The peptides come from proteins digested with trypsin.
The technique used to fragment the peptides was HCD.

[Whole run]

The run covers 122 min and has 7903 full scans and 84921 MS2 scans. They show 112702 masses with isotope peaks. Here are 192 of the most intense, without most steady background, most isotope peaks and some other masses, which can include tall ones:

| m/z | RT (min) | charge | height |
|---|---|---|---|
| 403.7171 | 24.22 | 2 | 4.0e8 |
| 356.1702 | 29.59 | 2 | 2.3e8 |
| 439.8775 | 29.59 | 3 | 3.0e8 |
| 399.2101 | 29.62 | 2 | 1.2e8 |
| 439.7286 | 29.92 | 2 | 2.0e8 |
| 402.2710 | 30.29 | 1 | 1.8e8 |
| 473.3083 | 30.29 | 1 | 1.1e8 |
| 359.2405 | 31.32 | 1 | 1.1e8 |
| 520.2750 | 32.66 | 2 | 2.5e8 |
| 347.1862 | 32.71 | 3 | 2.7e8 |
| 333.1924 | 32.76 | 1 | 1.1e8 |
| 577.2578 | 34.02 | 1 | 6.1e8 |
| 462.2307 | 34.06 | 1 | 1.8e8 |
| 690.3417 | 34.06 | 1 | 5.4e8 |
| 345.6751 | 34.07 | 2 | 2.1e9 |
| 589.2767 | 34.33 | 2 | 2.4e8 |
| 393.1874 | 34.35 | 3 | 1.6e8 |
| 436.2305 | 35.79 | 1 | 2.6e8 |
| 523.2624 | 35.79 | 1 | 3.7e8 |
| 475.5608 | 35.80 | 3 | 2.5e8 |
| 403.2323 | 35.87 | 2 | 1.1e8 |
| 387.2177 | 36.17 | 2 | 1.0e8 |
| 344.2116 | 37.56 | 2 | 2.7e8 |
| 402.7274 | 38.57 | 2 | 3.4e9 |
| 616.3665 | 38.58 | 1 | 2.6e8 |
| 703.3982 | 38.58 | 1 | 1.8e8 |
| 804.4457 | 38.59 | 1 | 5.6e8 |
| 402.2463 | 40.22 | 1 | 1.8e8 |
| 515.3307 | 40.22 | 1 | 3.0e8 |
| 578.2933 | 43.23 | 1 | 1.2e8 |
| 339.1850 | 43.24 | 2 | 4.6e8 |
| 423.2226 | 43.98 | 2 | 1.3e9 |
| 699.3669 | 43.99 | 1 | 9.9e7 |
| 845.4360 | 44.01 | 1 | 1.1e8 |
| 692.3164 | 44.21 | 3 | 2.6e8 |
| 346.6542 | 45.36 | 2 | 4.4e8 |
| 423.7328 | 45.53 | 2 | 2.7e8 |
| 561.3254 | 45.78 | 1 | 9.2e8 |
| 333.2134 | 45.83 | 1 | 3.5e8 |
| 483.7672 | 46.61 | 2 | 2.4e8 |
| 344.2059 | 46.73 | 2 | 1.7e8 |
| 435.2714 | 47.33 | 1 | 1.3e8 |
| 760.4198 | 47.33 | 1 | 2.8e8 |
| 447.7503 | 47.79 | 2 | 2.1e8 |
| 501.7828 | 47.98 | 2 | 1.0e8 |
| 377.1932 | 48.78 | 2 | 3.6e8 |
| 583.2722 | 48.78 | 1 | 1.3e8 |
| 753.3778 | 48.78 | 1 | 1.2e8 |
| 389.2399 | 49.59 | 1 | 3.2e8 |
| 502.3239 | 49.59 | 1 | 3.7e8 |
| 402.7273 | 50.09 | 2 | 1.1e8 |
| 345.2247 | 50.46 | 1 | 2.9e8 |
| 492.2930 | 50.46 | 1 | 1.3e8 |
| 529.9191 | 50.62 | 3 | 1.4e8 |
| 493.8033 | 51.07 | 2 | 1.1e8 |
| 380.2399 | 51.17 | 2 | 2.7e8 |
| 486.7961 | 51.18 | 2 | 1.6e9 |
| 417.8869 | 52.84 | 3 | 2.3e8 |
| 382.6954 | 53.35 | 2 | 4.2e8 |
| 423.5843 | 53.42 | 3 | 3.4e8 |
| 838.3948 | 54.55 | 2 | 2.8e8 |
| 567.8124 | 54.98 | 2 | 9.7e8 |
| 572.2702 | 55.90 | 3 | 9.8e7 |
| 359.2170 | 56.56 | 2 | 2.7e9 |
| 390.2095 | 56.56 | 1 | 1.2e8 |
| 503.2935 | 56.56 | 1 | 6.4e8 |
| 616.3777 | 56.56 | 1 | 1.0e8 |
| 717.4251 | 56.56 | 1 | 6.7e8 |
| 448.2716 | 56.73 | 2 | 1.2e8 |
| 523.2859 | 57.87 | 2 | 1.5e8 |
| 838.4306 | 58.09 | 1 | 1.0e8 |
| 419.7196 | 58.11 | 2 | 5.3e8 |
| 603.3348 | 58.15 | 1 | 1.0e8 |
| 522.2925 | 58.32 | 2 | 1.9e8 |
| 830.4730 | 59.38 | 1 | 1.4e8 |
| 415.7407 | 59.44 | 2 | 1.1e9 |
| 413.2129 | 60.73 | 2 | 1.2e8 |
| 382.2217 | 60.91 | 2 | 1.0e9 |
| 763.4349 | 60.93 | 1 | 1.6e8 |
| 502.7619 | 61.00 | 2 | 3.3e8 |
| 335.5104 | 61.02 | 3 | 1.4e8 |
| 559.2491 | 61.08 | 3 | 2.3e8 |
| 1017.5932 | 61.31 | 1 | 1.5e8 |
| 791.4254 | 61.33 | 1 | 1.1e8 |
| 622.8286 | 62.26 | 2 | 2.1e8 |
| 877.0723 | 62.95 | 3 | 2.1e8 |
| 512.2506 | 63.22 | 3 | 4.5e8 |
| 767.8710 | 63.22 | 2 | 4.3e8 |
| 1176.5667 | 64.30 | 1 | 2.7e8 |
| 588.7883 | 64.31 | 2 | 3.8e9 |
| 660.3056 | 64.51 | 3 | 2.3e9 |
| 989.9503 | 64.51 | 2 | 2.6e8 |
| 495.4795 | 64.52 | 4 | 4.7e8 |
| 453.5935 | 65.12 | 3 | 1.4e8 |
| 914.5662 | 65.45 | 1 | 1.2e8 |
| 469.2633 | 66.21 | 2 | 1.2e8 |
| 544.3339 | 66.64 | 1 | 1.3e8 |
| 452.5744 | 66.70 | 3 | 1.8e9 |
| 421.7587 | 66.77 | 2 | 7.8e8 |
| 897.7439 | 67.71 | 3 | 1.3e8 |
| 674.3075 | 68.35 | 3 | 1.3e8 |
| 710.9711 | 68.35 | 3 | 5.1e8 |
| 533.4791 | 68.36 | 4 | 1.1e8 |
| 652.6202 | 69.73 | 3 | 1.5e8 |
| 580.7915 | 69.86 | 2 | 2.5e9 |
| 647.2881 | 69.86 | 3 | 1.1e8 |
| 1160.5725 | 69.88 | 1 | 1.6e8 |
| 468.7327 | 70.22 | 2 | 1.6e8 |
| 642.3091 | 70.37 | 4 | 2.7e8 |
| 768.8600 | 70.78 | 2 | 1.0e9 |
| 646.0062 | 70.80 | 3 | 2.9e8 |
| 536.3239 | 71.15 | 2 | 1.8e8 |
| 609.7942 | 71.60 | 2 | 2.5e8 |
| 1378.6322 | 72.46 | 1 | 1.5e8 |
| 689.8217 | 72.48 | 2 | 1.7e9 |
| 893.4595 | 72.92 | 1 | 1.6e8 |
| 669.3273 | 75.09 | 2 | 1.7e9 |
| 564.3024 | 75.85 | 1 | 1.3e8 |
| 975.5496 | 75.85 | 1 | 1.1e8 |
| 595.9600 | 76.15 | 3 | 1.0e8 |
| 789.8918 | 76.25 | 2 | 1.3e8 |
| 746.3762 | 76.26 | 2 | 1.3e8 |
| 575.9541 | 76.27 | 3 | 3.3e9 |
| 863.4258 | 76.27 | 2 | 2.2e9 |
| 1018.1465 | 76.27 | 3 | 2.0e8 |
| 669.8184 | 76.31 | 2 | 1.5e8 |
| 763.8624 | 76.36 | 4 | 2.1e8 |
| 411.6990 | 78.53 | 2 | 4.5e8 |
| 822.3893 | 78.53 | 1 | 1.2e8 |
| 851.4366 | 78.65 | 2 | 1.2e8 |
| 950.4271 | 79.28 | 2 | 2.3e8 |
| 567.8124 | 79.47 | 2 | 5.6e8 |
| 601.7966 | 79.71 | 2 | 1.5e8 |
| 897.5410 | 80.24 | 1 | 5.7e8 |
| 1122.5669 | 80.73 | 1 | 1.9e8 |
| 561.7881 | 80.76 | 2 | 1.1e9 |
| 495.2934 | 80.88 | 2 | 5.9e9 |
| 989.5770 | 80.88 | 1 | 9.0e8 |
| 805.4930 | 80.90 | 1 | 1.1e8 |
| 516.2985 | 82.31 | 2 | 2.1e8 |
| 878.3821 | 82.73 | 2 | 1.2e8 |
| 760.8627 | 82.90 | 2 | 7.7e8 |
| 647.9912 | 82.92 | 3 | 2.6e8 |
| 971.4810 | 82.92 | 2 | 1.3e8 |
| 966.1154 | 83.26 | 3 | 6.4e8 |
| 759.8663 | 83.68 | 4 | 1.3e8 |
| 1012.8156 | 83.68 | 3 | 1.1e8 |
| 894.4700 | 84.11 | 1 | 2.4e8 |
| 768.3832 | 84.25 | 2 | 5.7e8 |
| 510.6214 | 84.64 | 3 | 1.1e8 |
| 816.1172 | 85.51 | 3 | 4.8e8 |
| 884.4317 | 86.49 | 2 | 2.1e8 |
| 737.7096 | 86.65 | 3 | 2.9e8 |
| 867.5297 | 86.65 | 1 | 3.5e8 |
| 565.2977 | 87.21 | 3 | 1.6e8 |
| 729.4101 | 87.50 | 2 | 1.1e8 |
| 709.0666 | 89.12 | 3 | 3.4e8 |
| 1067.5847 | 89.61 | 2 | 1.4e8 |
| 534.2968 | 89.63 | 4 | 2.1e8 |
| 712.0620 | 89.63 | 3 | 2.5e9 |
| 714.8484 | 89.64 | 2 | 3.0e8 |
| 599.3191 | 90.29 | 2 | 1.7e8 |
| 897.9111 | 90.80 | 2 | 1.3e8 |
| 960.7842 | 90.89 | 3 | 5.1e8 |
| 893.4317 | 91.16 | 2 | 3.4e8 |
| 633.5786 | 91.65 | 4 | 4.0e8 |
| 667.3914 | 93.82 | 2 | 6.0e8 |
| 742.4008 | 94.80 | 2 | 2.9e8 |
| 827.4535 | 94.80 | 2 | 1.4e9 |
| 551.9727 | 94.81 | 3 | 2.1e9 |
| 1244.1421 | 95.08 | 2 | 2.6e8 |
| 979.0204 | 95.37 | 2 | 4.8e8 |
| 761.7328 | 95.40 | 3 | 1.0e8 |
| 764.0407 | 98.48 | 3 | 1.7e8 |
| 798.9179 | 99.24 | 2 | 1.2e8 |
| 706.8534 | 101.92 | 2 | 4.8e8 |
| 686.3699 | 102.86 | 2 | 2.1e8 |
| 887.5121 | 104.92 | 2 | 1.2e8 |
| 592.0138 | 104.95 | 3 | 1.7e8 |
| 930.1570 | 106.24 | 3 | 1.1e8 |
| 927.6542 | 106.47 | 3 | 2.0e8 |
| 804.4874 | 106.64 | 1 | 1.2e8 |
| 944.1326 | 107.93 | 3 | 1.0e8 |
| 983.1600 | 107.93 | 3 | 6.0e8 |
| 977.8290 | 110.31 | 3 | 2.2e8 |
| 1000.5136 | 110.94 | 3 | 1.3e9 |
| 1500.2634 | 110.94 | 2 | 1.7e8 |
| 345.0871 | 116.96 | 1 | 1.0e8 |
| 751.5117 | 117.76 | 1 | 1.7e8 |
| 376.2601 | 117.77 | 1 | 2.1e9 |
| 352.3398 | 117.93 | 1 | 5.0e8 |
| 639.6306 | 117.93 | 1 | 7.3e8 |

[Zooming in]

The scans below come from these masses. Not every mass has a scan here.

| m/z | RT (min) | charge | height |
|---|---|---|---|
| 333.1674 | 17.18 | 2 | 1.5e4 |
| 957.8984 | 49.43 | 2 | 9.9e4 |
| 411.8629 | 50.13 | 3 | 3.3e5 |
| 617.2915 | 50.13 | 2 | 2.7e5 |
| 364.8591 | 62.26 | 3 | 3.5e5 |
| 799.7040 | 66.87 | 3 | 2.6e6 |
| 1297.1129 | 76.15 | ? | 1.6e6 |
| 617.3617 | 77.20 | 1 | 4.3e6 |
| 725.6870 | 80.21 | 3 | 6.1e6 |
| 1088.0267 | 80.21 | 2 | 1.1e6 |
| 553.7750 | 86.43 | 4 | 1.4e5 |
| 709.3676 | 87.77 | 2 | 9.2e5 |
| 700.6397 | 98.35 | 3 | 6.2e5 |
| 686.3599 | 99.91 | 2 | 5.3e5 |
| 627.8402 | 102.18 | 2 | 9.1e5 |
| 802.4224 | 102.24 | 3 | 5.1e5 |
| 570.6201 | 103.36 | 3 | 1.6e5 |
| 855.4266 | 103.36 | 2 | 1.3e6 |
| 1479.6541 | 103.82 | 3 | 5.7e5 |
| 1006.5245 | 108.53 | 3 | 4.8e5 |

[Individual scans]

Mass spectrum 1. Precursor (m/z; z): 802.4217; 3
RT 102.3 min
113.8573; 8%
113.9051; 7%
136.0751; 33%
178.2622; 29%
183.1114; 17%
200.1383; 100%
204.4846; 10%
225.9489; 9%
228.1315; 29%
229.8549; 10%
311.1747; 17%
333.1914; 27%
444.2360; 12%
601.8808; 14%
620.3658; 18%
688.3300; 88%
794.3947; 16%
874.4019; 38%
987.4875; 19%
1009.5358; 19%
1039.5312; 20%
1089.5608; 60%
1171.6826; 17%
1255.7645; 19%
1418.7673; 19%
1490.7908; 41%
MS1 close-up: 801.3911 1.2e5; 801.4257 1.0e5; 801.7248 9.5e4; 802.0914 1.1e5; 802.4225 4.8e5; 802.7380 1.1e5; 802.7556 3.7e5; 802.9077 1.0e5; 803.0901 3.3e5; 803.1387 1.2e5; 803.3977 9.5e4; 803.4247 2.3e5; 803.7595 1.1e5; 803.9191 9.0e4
Peak identities: 200.1383 -> a2; 688.3300 -> y5; 1089.5608 -> y18(2+); 874.4019 -> y7; 136.0751 -> Y immonium; 228.1315 -> b2; 333.1914 -> y2; 1418.7673 -> b12; 987.4875 -> y8; 311.1747 -> b3-H2O
Putative IDs:
1) NITLVRPQLYGYIADPEEWK - 90%

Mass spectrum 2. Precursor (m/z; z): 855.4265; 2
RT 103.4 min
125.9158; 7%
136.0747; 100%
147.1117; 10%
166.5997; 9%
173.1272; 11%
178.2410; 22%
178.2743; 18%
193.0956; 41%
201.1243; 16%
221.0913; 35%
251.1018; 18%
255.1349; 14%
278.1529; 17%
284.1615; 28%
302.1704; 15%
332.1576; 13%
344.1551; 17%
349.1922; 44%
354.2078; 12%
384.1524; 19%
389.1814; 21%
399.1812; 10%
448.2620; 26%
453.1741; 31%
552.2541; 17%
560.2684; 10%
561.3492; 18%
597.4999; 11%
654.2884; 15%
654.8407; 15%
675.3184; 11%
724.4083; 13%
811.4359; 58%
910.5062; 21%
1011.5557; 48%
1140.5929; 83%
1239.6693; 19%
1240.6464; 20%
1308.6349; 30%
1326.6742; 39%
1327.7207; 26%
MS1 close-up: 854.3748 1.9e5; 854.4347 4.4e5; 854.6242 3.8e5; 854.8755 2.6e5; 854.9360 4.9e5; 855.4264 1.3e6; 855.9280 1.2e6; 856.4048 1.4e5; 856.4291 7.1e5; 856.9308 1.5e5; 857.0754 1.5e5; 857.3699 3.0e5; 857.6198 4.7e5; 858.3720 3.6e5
Peak identities: 136.0747 -> Y immonium; 1140.5929 -> y10; 811.4359 -> y7; 1011.5557 -> y9; 349.1922 -> y3; 193.0956 -> a2; 1326.6742 -> y12; 221.0913 -> b2; 453.1741 -> b4-H2O; 448.2620 -> y4; 910.5062 -> y8; 1239.6693 -> y11; 384.1524 -> b3; 561.3492 -> y5; 251.1018 -> YS internal; 278.1529 -> y2; 552.2541 -> b5-H2O; 201.1243 -> TV internal; 654.8407 -> y12-H2O(2+); 332.1576 -> y3-NH3; 724.4083 -> y6; 173.1272 -> TV-CO internal; 147.1117 -> y1
Putative IDs:
1) GYYSVETVSYLVAMK - 99%

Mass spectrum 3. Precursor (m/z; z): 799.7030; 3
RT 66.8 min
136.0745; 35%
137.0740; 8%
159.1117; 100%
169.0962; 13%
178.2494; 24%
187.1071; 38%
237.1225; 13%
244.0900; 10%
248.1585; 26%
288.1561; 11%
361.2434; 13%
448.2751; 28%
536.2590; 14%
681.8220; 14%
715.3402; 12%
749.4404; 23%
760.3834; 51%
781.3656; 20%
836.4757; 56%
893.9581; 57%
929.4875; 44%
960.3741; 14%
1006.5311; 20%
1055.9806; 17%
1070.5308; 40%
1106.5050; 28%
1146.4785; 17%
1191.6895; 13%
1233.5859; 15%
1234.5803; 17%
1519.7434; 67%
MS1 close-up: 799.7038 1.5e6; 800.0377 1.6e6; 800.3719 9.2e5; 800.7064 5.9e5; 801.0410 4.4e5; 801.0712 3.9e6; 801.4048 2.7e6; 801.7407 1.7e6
Peak identities: 159.1117 -> a2; 836.4757 -> y8; 1070.5308 -> y10; 187.1071 -> b2; 136.0745 -> Y immonium; 448.2751 -> y4; 248.1585 -> y2; 749.4404 -> y7; 1234.5803 -> y11 M+1; 1146.4785 -> b11-H2O; 1233.5859 -> y11; 361.2434 -> y3; 169.0962 -> b2-H2O; 288.1561 -> b3; 244.0900 -> DQ internal
Putative IDs:
1) SVTDQDSKDSTYSM[+15.9949]SSTLSLTK - 90%

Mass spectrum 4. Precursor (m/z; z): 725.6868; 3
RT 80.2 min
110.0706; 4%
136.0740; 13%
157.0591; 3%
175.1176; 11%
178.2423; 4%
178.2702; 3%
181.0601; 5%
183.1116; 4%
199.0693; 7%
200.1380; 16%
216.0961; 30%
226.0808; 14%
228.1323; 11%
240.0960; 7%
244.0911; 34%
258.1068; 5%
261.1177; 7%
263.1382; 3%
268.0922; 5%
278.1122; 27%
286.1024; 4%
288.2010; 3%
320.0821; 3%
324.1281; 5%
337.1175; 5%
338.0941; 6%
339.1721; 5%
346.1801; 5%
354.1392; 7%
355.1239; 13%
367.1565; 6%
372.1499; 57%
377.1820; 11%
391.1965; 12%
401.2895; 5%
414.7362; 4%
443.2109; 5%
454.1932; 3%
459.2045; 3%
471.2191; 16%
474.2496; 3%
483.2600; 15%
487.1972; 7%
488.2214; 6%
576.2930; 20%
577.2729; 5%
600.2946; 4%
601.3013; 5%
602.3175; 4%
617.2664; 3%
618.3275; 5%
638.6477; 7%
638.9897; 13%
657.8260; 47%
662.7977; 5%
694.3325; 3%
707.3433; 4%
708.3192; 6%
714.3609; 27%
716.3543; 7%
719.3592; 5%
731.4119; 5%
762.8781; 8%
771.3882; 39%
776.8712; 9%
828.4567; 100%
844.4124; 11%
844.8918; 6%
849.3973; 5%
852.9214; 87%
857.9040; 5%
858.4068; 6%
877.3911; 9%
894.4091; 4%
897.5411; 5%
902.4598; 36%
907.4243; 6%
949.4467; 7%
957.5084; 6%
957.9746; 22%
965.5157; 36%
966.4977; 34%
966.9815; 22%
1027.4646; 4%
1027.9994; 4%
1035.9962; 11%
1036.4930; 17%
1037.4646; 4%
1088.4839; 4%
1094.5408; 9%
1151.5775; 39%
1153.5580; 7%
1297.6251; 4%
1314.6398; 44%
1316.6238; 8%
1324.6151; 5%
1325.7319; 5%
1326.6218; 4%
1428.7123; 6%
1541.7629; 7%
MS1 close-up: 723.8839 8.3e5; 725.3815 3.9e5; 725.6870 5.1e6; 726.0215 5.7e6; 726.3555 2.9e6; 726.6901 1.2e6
Peak identities: 828.4567 -> y7; 852.9214 -> y14(2+); 372.1499 -> b3; 657.8260 -> y11(2+); 1314.6398 -> y11; 1151.5775 -> y10; 771.3882 -> y13(2+); 902.4598 -> y15(2+); 965.5157 -> y8; 966.4977 -> y16(2+); 244.0911 -> b2; 216.0961 -> a2; 714.3609 -> y12(2+); 278.1122 -> YN internal; 957.9746 -> y16-NH3(2+); 576.2930 -> y10(2+); 200.1380 -> QV-CO internal; 471.2191 -> b4; 483.2600 -> y8(2+); 226.0808 -> b2-H2O; 355.1239 -> b3-NH3; 136.0740 -> Y immonium; 391.1965 -> QVY internal; 377.1820 -> VYN internal; 228.1323 -> QV internal; 844.4124 -> y14-NH3(2+); 175.1176 -> y1; 1094.5408 -> y9; 762.8781 -> y13-NH3(2+); 354.1392 -> b3-H2O; 240.0960 -> EQ-H2O internal; 1541.7629 -> y13; 731.4119 -> y6; 401.2895 -> y3; 324.1281 -> GEH internal; 258.1068 -> EQ internal; 414.7362 -> y7(2+); 110.0706 -> H immonium; 1297.6251 -> y11-NH3; 617.2664 -> b5-NH3; 454.1932 -> b4-NH3; 263.1382 -> VY internal; 288.2010 -> y2; 474.2496 -> y8-H2O(2+)
Putative IDs:
1) NEQVYNIYGEHPNSELLR - 99%

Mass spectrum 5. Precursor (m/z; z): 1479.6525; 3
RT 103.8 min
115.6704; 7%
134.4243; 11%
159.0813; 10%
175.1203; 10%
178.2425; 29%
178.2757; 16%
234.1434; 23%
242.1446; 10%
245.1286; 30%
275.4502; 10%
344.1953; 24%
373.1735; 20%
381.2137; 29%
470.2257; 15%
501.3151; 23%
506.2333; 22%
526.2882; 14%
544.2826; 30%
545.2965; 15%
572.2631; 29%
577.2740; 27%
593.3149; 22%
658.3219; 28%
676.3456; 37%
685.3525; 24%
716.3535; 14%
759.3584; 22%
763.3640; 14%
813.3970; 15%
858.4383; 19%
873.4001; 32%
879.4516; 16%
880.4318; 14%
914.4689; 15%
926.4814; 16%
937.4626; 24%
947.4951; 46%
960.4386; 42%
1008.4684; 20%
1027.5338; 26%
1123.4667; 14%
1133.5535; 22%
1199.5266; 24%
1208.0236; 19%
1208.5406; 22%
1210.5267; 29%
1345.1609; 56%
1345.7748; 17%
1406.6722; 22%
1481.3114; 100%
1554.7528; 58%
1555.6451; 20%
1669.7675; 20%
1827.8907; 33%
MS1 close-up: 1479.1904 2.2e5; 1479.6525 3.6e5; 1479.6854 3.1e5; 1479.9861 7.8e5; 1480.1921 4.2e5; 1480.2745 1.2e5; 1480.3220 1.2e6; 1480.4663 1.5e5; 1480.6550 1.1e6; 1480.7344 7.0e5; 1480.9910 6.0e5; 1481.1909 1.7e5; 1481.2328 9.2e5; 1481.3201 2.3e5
Peak identities: 960.4386 -> y8; 873.4001 -> y7; 544.2826 -> y4; 572.2631 -> b6; 381.2137 -> y3; 1210.5267 -> y10; 658.3219 -> y5; 1027.5338 -> b10; 685.3525 -> b7; 234.1434 -> y2; 759.3584 -> y6; 373.1735 -> b4; 926.4814 -> b9; 813.3970 -> b8
Putative IDs:
1) GSDLQAIQLTPISGDYSTYVMADNNNNDNDSYSNTNYFSK - 90%

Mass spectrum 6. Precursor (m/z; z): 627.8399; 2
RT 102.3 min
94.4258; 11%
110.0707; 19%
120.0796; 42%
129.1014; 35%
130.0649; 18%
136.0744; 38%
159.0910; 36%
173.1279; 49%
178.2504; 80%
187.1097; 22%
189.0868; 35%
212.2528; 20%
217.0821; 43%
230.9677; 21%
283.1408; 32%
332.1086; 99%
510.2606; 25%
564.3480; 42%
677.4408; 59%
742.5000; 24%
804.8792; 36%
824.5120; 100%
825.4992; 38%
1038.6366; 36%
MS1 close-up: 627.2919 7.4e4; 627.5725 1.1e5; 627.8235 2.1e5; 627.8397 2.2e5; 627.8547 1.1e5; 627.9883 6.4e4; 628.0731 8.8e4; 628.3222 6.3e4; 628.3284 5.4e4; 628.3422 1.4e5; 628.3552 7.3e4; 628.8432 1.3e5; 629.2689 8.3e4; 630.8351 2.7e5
Peak identities: 824.5120 -> y6; 332.1086 -> b3; 677.4408 -> y5; 217.0821 -> b2; 120.0796 -> F immonium; 564.3480 -> y4; 136.0744 -> Y immonium; 189.0868 -> a2
Putative IDs:
1) SEDVFIIIYR - 99%

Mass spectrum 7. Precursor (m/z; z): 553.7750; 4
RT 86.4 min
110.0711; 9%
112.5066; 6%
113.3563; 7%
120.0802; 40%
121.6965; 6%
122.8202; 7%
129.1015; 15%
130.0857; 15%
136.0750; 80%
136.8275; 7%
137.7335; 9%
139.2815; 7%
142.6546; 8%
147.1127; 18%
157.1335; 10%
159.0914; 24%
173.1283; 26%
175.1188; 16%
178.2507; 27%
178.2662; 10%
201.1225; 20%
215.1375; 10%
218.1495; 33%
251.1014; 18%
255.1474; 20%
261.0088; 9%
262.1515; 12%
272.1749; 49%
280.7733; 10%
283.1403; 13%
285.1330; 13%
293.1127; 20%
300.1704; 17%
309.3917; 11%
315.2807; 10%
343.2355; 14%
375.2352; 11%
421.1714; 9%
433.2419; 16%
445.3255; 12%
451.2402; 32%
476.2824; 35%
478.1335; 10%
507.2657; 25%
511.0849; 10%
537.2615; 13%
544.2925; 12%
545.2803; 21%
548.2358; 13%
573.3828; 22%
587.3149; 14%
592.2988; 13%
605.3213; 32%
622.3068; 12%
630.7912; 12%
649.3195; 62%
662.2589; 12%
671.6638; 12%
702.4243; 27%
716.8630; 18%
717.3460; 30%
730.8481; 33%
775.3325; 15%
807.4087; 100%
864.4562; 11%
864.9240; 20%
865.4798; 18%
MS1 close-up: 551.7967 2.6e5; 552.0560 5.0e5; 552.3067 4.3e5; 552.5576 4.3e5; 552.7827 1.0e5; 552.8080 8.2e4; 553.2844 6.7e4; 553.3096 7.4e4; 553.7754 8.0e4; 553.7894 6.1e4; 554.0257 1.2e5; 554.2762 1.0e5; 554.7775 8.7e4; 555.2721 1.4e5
Peak identities: 136.0750 -> Y immonium; 649.3195 -> b11(2+); 120.0802 -> F immonium; 476.2824 -> y4; 730.8481 -> b12(2+); 605.3213 -> y5; 173.1283 -> a2; 201.1225 -> b2; 175.1188 -> y1; 587.3149 -> y5-H2O; 592.2988 -> b10(2+); 262.1515 -> y2; 622.3068 -> y15(3+); 375.2352 -> y3; 110.0711 -> H immonium
Putative IDs:
1) SLFHEEGNRLNYFETISR - 99%

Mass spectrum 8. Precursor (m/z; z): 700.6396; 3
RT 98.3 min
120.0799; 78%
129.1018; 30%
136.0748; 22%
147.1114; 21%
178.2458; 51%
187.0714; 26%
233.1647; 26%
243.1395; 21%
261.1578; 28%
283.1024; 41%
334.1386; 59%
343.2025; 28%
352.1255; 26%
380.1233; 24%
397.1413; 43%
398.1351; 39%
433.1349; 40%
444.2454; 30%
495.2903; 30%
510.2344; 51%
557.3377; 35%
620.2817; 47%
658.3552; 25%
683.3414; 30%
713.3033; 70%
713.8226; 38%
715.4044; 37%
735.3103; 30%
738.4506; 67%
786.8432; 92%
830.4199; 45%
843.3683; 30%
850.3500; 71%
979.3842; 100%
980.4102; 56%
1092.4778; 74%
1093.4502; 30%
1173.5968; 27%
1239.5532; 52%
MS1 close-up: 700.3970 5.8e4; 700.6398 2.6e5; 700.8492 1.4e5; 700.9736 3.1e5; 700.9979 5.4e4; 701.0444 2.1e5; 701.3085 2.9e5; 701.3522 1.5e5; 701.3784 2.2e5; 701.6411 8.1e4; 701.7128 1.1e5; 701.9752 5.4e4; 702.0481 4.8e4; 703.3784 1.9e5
Peak identities: 979.3842 -> y8; 786.8432 -> y13(2+); 120.0799 -> F immonium; 1092.4778 -> y9; 850.3500 -> y7; 713.3033 -> y12(2+); 334.1386 -> FGE internal; 1239.5532 -> y10; 510.2344 -> b5-H2O; 620.2817 -> y5; 397.1413 -> b4-H2O; 283.1024 -> b3-H2O; 398.1351 -> b4-NH3; 735.3103 -> y6; 129.1018 -> y1-H2O; 843.3683 -> y14(2+); 261.1578 -> LF internal; 233.1647 -> LF-CO internal; 187.0714 -> b2; 147.1114 -> y1
Putative IDs:
1) EGNNLFGEFLEDDDDDKK - 99%

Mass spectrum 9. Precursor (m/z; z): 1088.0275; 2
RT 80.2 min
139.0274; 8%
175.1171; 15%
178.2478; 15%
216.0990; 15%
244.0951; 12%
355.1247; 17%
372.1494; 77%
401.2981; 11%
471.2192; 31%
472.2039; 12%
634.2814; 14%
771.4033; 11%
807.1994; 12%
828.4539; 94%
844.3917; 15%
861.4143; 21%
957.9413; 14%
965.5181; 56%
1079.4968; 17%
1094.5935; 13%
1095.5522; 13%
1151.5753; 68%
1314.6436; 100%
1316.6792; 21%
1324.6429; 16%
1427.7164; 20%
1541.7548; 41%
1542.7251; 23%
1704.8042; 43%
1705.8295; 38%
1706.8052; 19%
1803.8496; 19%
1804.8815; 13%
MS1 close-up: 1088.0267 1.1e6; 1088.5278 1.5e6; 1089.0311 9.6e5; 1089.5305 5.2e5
Same neutral mass as scan 4, at another charge and at about the same time. Recurring here: that scan's b4, y1, y7, y8, y10, y11, y13 and y13(2+).
Peak identities: 1314.6436 -> y11; 828.4539 -> y7; 372.1494 -> b3; 1151.5753 -> y10; 965.5181 -> y8; 1704.8042 -> y14; 1541.7548 -> y13; 471.2192 -> b4; 861.4143 -> b7; 1427.7164 -> y12; 355.1247 -> b3-NH3; 1079.4968 -> precursor-NH3(2+); 175.1171 -> y1; 216.0990 -> a2; 844.3917 -> b7-NH3; 634.2814 -> b5; 244.0951 -> b2; 771.4033 -> y13(2+)
Putative IDs:
1) NEQVYNIYGEHPNSELLR - 99%

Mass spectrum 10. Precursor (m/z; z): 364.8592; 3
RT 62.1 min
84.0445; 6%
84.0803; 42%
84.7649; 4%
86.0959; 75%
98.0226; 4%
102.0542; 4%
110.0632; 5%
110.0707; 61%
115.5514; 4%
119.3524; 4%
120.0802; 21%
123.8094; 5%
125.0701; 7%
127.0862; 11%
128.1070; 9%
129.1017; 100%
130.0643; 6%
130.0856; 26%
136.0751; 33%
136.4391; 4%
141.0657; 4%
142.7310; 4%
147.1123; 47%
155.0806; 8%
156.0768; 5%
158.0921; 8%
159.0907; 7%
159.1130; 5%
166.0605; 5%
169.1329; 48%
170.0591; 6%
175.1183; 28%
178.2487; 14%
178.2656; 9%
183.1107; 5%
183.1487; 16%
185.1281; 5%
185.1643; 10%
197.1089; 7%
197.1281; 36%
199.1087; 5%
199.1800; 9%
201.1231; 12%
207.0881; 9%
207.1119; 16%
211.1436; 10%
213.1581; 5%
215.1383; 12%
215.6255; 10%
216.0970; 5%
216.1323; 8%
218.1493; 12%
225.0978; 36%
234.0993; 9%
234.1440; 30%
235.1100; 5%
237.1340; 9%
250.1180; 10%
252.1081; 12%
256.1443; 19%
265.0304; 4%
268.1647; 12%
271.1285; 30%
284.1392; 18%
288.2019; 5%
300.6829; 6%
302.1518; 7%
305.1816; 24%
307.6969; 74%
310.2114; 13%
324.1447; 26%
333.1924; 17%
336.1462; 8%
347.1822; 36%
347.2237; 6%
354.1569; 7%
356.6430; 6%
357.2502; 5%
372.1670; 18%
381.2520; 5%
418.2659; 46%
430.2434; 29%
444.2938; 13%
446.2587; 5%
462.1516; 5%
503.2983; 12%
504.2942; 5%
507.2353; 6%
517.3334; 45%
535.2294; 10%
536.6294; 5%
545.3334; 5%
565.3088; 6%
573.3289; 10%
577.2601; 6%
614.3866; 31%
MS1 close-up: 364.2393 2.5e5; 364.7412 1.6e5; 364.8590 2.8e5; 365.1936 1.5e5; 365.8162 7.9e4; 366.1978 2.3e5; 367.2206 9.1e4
Peak identities: 129.1017 -> y1-H2O; 110.0707 -> H immonium; 147.1123 -> y1; 84.0803 -> K-NH3 immonium; 225.0978 -> b2; 136.0751 -> Y immonium; 430.2434 -> y3; 130.0856 -> y1-NH3; 120.0802 -> F immonium; 372.1670 -> b3; 333.1924 -> y2; 207.1119 -> y3-NH3(2+); 215.6255 -> y3(2+); 535.2294 -> b4; 207.0881 -> b2-H2O; 159.0907 -> W immonium; 354.1569 -> b3-H2O; 507.2353 -> a4
Putative IDs:
1) HSFYKPWK - 98%

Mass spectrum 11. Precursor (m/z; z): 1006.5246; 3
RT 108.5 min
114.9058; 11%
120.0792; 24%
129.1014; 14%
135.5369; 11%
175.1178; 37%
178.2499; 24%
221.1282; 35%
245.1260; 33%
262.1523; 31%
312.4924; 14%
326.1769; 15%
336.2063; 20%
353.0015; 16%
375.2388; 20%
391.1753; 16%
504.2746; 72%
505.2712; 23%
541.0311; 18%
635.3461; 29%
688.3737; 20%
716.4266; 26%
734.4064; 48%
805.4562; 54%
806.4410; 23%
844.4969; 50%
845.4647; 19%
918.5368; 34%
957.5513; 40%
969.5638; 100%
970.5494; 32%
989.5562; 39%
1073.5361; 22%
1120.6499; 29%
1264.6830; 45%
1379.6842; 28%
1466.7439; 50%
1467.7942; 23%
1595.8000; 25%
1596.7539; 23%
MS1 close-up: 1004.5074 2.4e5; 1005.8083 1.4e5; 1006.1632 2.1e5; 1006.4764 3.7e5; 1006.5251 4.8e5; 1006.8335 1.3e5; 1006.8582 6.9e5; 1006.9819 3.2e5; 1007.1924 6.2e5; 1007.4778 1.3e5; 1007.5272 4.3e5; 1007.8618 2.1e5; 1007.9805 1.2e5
Peak identities: 504.2746 -> y4; 805.4562 -> b8; 844.4969 -> y7; 1466.7439 -> y13; 734.4064 -> b7; 1264.6830 -> y11; 175.1178 -> y1; 918.5368 -> b9; 245.1260 -> y2-NH3; 262.1523 -> y2; 1120.6499 -> y9; 635.3461 -> b6; 716.4266 -> y6; 1595.8000 -> y14; 120.0792 -> F immonium; 375.2388 -> y3; 336.2063 -> b3
Putative IDs:
1) VVHAVEVALATFNAESN[+0.9840]GSYLQLVEISR - 40%

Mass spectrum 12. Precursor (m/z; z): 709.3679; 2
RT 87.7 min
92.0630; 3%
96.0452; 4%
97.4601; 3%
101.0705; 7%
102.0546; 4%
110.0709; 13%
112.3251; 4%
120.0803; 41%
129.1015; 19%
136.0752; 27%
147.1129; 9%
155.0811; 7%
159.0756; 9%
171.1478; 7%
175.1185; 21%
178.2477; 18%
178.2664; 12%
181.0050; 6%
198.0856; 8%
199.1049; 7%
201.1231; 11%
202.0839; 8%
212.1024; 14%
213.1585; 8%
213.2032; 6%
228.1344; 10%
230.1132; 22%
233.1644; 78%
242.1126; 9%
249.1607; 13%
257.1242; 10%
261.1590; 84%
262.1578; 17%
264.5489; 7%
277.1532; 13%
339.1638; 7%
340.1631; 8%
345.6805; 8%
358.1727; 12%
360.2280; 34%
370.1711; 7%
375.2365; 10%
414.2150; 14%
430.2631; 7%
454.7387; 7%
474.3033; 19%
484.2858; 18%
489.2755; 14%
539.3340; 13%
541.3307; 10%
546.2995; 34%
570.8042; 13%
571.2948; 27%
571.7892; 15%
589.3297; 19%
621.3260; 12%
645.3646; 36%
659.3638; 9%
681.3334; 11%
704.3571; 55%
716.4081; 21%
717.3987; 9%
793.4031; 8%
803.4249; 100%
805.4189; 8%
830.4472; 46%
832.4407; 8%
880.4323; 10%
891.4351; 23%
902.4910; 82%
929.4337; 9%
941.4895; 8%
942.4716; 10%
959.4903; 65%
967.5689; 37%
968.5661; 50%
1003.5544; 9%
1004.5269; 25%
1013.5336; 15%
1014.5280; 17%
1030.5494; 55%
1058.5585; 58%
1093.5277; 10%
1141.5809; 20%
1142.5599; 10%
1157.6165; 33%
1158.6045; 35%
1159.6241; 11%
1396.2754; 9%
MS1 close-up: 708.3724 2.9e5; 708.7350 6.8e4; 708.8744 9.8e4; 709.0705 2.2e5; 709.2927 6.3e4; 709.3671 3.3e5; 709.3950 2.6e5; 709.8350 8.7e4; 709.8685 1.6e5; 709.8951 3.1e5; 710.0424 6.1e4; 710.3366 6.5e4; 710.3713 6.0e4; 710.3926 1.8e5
Peak identities: 803.4249 -> y7; 902.4910 -> y8; 704.3571 -> y6; 1030.5494 -> y9; 1158.6045 -> y10; 571.2948 -> y10-NH3(2+); 175.1185 -> y1; 1141.5809 -> y10-NH3; 589.3297 -> y5; 474.3033 -> y4; 1014.5280 -> y9-NH3 M+1; 1013.5336 -> y9-NH3; 570.8042 -> y10-H2O(2+); 621.3260 -> y11-H2O(2+); 358.1727 -> TQQ internal; 375.2365 -> y3; 242.1126 -> b3-H2O; 159.0756 -> b2; 340.1631 -> TQQ-H2O internal; 101.0705 -> Q immonium; 370.1711 -> b4-H2O
Putative IDs:
1) ASTQQVVDDVLSR - 99%

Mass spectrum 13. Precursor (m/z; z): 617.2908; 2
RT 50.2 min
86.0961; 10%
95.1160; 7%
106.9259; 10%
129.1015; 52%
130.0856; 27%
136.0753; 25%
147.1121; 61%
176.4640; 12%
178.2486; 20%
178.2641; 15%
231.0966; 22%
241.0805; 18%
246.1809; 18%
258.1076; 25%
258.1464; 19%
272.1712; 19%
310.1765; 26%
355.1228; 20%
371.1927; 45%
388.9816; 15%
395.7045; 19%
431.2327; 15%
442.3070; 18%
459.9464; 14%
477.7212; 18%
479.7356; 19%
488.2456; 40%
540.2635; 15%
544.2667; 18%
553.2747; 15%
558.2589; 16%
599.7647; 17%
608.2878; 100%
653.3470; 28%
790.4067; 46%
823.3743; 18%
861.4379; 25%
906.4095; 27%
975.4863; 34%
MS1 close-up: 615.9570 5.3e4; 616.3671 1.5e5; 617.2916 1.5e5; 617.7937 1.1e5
Peak identities: 608.2878 -> precursor-H2O(2+); 147.1121 -> y1; 129.1015 -> y1-H2O; 790.4067 -> y6; 488.2456 -> y8(2+); 975.4863 -> y8; 653.3470 -> y5; 130.0856 -> y1-NH3; 310.1765 -> y2; 136.0753 -> Y immonium; 861.4379 -> y7; 231.0966 -> a2; 355.1228 -> b3-H2O; 479.7356 -> y8-NH3(2+); 395.7045 -> y6(2+); 241.0805 -> b2-H2O; 540.2635 -> y4; 86.0961 -> L/I immonium
Putative IDs:
1) EENAHLETYK - 99%

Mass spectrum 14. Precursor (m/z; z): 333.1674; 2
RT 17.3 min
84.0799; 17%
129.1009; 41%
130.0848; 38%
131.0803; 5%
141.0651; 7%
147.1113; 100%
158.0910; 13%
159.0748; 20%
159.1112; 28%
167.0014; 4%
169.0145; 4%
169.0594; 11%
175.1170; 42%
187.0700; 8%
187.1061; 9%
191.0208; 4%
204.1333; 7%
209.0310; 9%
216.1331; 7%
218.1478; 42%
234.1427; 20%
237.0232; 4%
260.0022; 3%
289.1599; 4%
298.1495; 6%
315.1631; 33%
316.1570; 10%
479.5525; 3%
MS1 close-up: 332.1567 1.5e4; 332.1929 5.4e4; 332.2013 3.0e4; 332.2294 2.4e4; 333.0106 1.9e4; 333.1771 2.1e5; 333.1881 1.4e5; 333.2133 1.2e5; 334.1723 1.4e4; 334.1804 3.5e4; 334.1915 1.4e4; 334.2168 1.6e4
Peak identities: -
Putative IDs: no reliable match

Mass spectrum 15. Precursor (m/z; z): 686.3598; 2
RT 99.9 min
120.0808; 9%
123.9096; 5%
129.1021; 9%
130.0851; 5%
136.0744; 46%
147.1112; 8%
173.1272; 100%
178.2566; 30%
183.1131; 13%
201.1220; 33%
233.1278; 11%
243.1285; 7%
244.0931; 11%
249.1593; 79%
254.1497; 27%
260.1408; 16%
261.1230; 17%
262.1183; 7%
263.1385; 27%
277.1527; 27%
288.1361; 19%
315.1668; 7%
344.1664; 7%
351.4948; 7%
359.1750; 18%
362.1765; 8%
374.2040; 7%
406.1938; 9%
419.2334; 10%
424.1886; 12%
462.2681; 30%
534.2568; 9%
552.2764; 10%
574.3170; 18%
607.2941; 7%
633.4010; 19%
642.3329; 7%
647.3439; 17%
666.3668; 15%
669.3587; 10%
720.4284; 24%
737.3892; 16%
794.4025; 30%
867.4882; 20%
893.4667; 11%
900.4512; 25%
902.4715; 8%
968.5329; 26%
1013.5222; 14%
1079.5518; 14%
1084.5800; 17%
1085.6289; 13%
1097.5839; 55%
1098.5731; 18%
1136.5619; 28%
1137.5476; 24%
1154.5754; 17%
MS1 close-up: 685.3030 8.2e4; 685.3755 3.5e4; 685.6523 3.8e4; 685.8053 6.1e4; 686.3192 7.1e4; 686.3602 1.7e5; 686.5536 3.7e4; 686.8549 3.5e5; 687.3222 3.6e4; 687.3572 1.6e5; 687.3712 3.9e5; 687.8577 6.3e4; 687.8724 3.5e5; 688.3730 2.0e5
Peak identities: 136.0744 -> Y immonium; 462.2681 -> y4; 277.1527 -> y2-NH3; 900.4512 -> y8; 288.1361 -> b2; 359.1750 -> b3; 1084.5800 -> y10; 737.3892 -> y7; 260.1408 -> a2; 666.3668 -> y6; 1013.5222 -> y9; 120.0808 -> F immonium; 129.1021 -> y1-H2O; 147.1112 -> y1; 130.0851 -> y1-NH3
Putative IDs:
1) IC[+71.0371]AIYAGFPAFK - 90%

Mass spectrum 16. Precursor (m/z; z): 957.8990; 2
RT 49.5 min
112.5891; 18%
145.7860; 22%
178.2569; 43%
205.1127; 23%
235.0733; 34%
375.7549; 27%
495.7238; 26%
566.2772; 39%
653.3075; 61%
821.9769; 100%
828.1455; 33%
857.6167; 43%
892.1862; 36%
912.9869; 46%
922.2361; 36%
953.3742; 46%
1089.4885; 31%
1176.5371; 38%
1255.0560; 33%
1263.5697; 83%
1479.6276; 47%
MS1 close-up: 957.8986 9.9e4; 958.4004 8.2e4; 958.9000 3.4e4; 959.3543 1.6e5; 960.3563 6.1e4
Peak identities: 1263.5697 -> y13; 653.3075 -> y7; 1479.6276 -> y15; 566.2772 -> y6; 1176.5371 -> y12; 235.0733 -> b2; 1089.4885 -> y11
Putative IDs:
1) SM[+15.9949]NSSESSTTSFSSGSTSK - 90%

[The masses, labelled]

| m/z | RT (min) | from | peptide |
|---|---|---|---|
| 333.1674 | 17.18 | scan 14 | unknown |
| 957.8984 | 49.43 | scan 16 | SM[+15.9949]NSSESSTTSFSSGSTSK |
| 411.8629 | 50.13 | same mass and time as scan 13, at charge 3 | EENAHLETYK |
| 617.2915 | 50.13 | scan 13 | EENAHLETYK |
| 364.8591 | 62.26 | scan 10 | HSFYKPWK |
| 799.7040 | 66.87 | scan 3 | SVTDQDSKDSTYSM[+15.9949]SSTLSLTK |
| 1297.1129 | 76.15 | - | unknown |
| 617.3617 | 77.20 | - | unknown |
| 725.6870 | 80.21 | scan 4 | NEQVYNIYGEHPNSELLR |
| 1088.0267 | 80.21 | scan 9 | NEQVYNIYGEHPNSELLR |
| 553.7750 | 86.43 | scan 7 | SLFHEEGNRLNYFETISR |
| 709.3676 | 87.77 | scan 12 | ASTQQVVDDVLSR |
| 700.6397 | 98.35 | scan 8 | EGNNLFGEFLEDDDDDKK |
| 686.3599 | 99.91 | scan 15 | IC[+71.0371]AIYAGFPAFK |
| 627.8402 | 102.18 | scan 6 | SEDVFIIIYR |
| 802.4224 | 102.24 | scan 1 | NITLVRPQLYGYIADPEEWK |
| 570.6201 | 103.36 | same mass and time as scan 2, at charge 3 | GYYSVETVSYLVAMK |
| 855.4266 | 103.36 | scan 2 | GYYSVETVSYLVAMK |
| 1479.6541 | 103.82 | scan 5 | GSDLQAIQLTPISGDYSTYVMADNNNNDNDSYSNTNYFSK |
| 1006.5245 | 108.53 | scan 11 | VVHAVEVALATFNAESN[+0.9840]GSYLQLVEISR (only a guess) |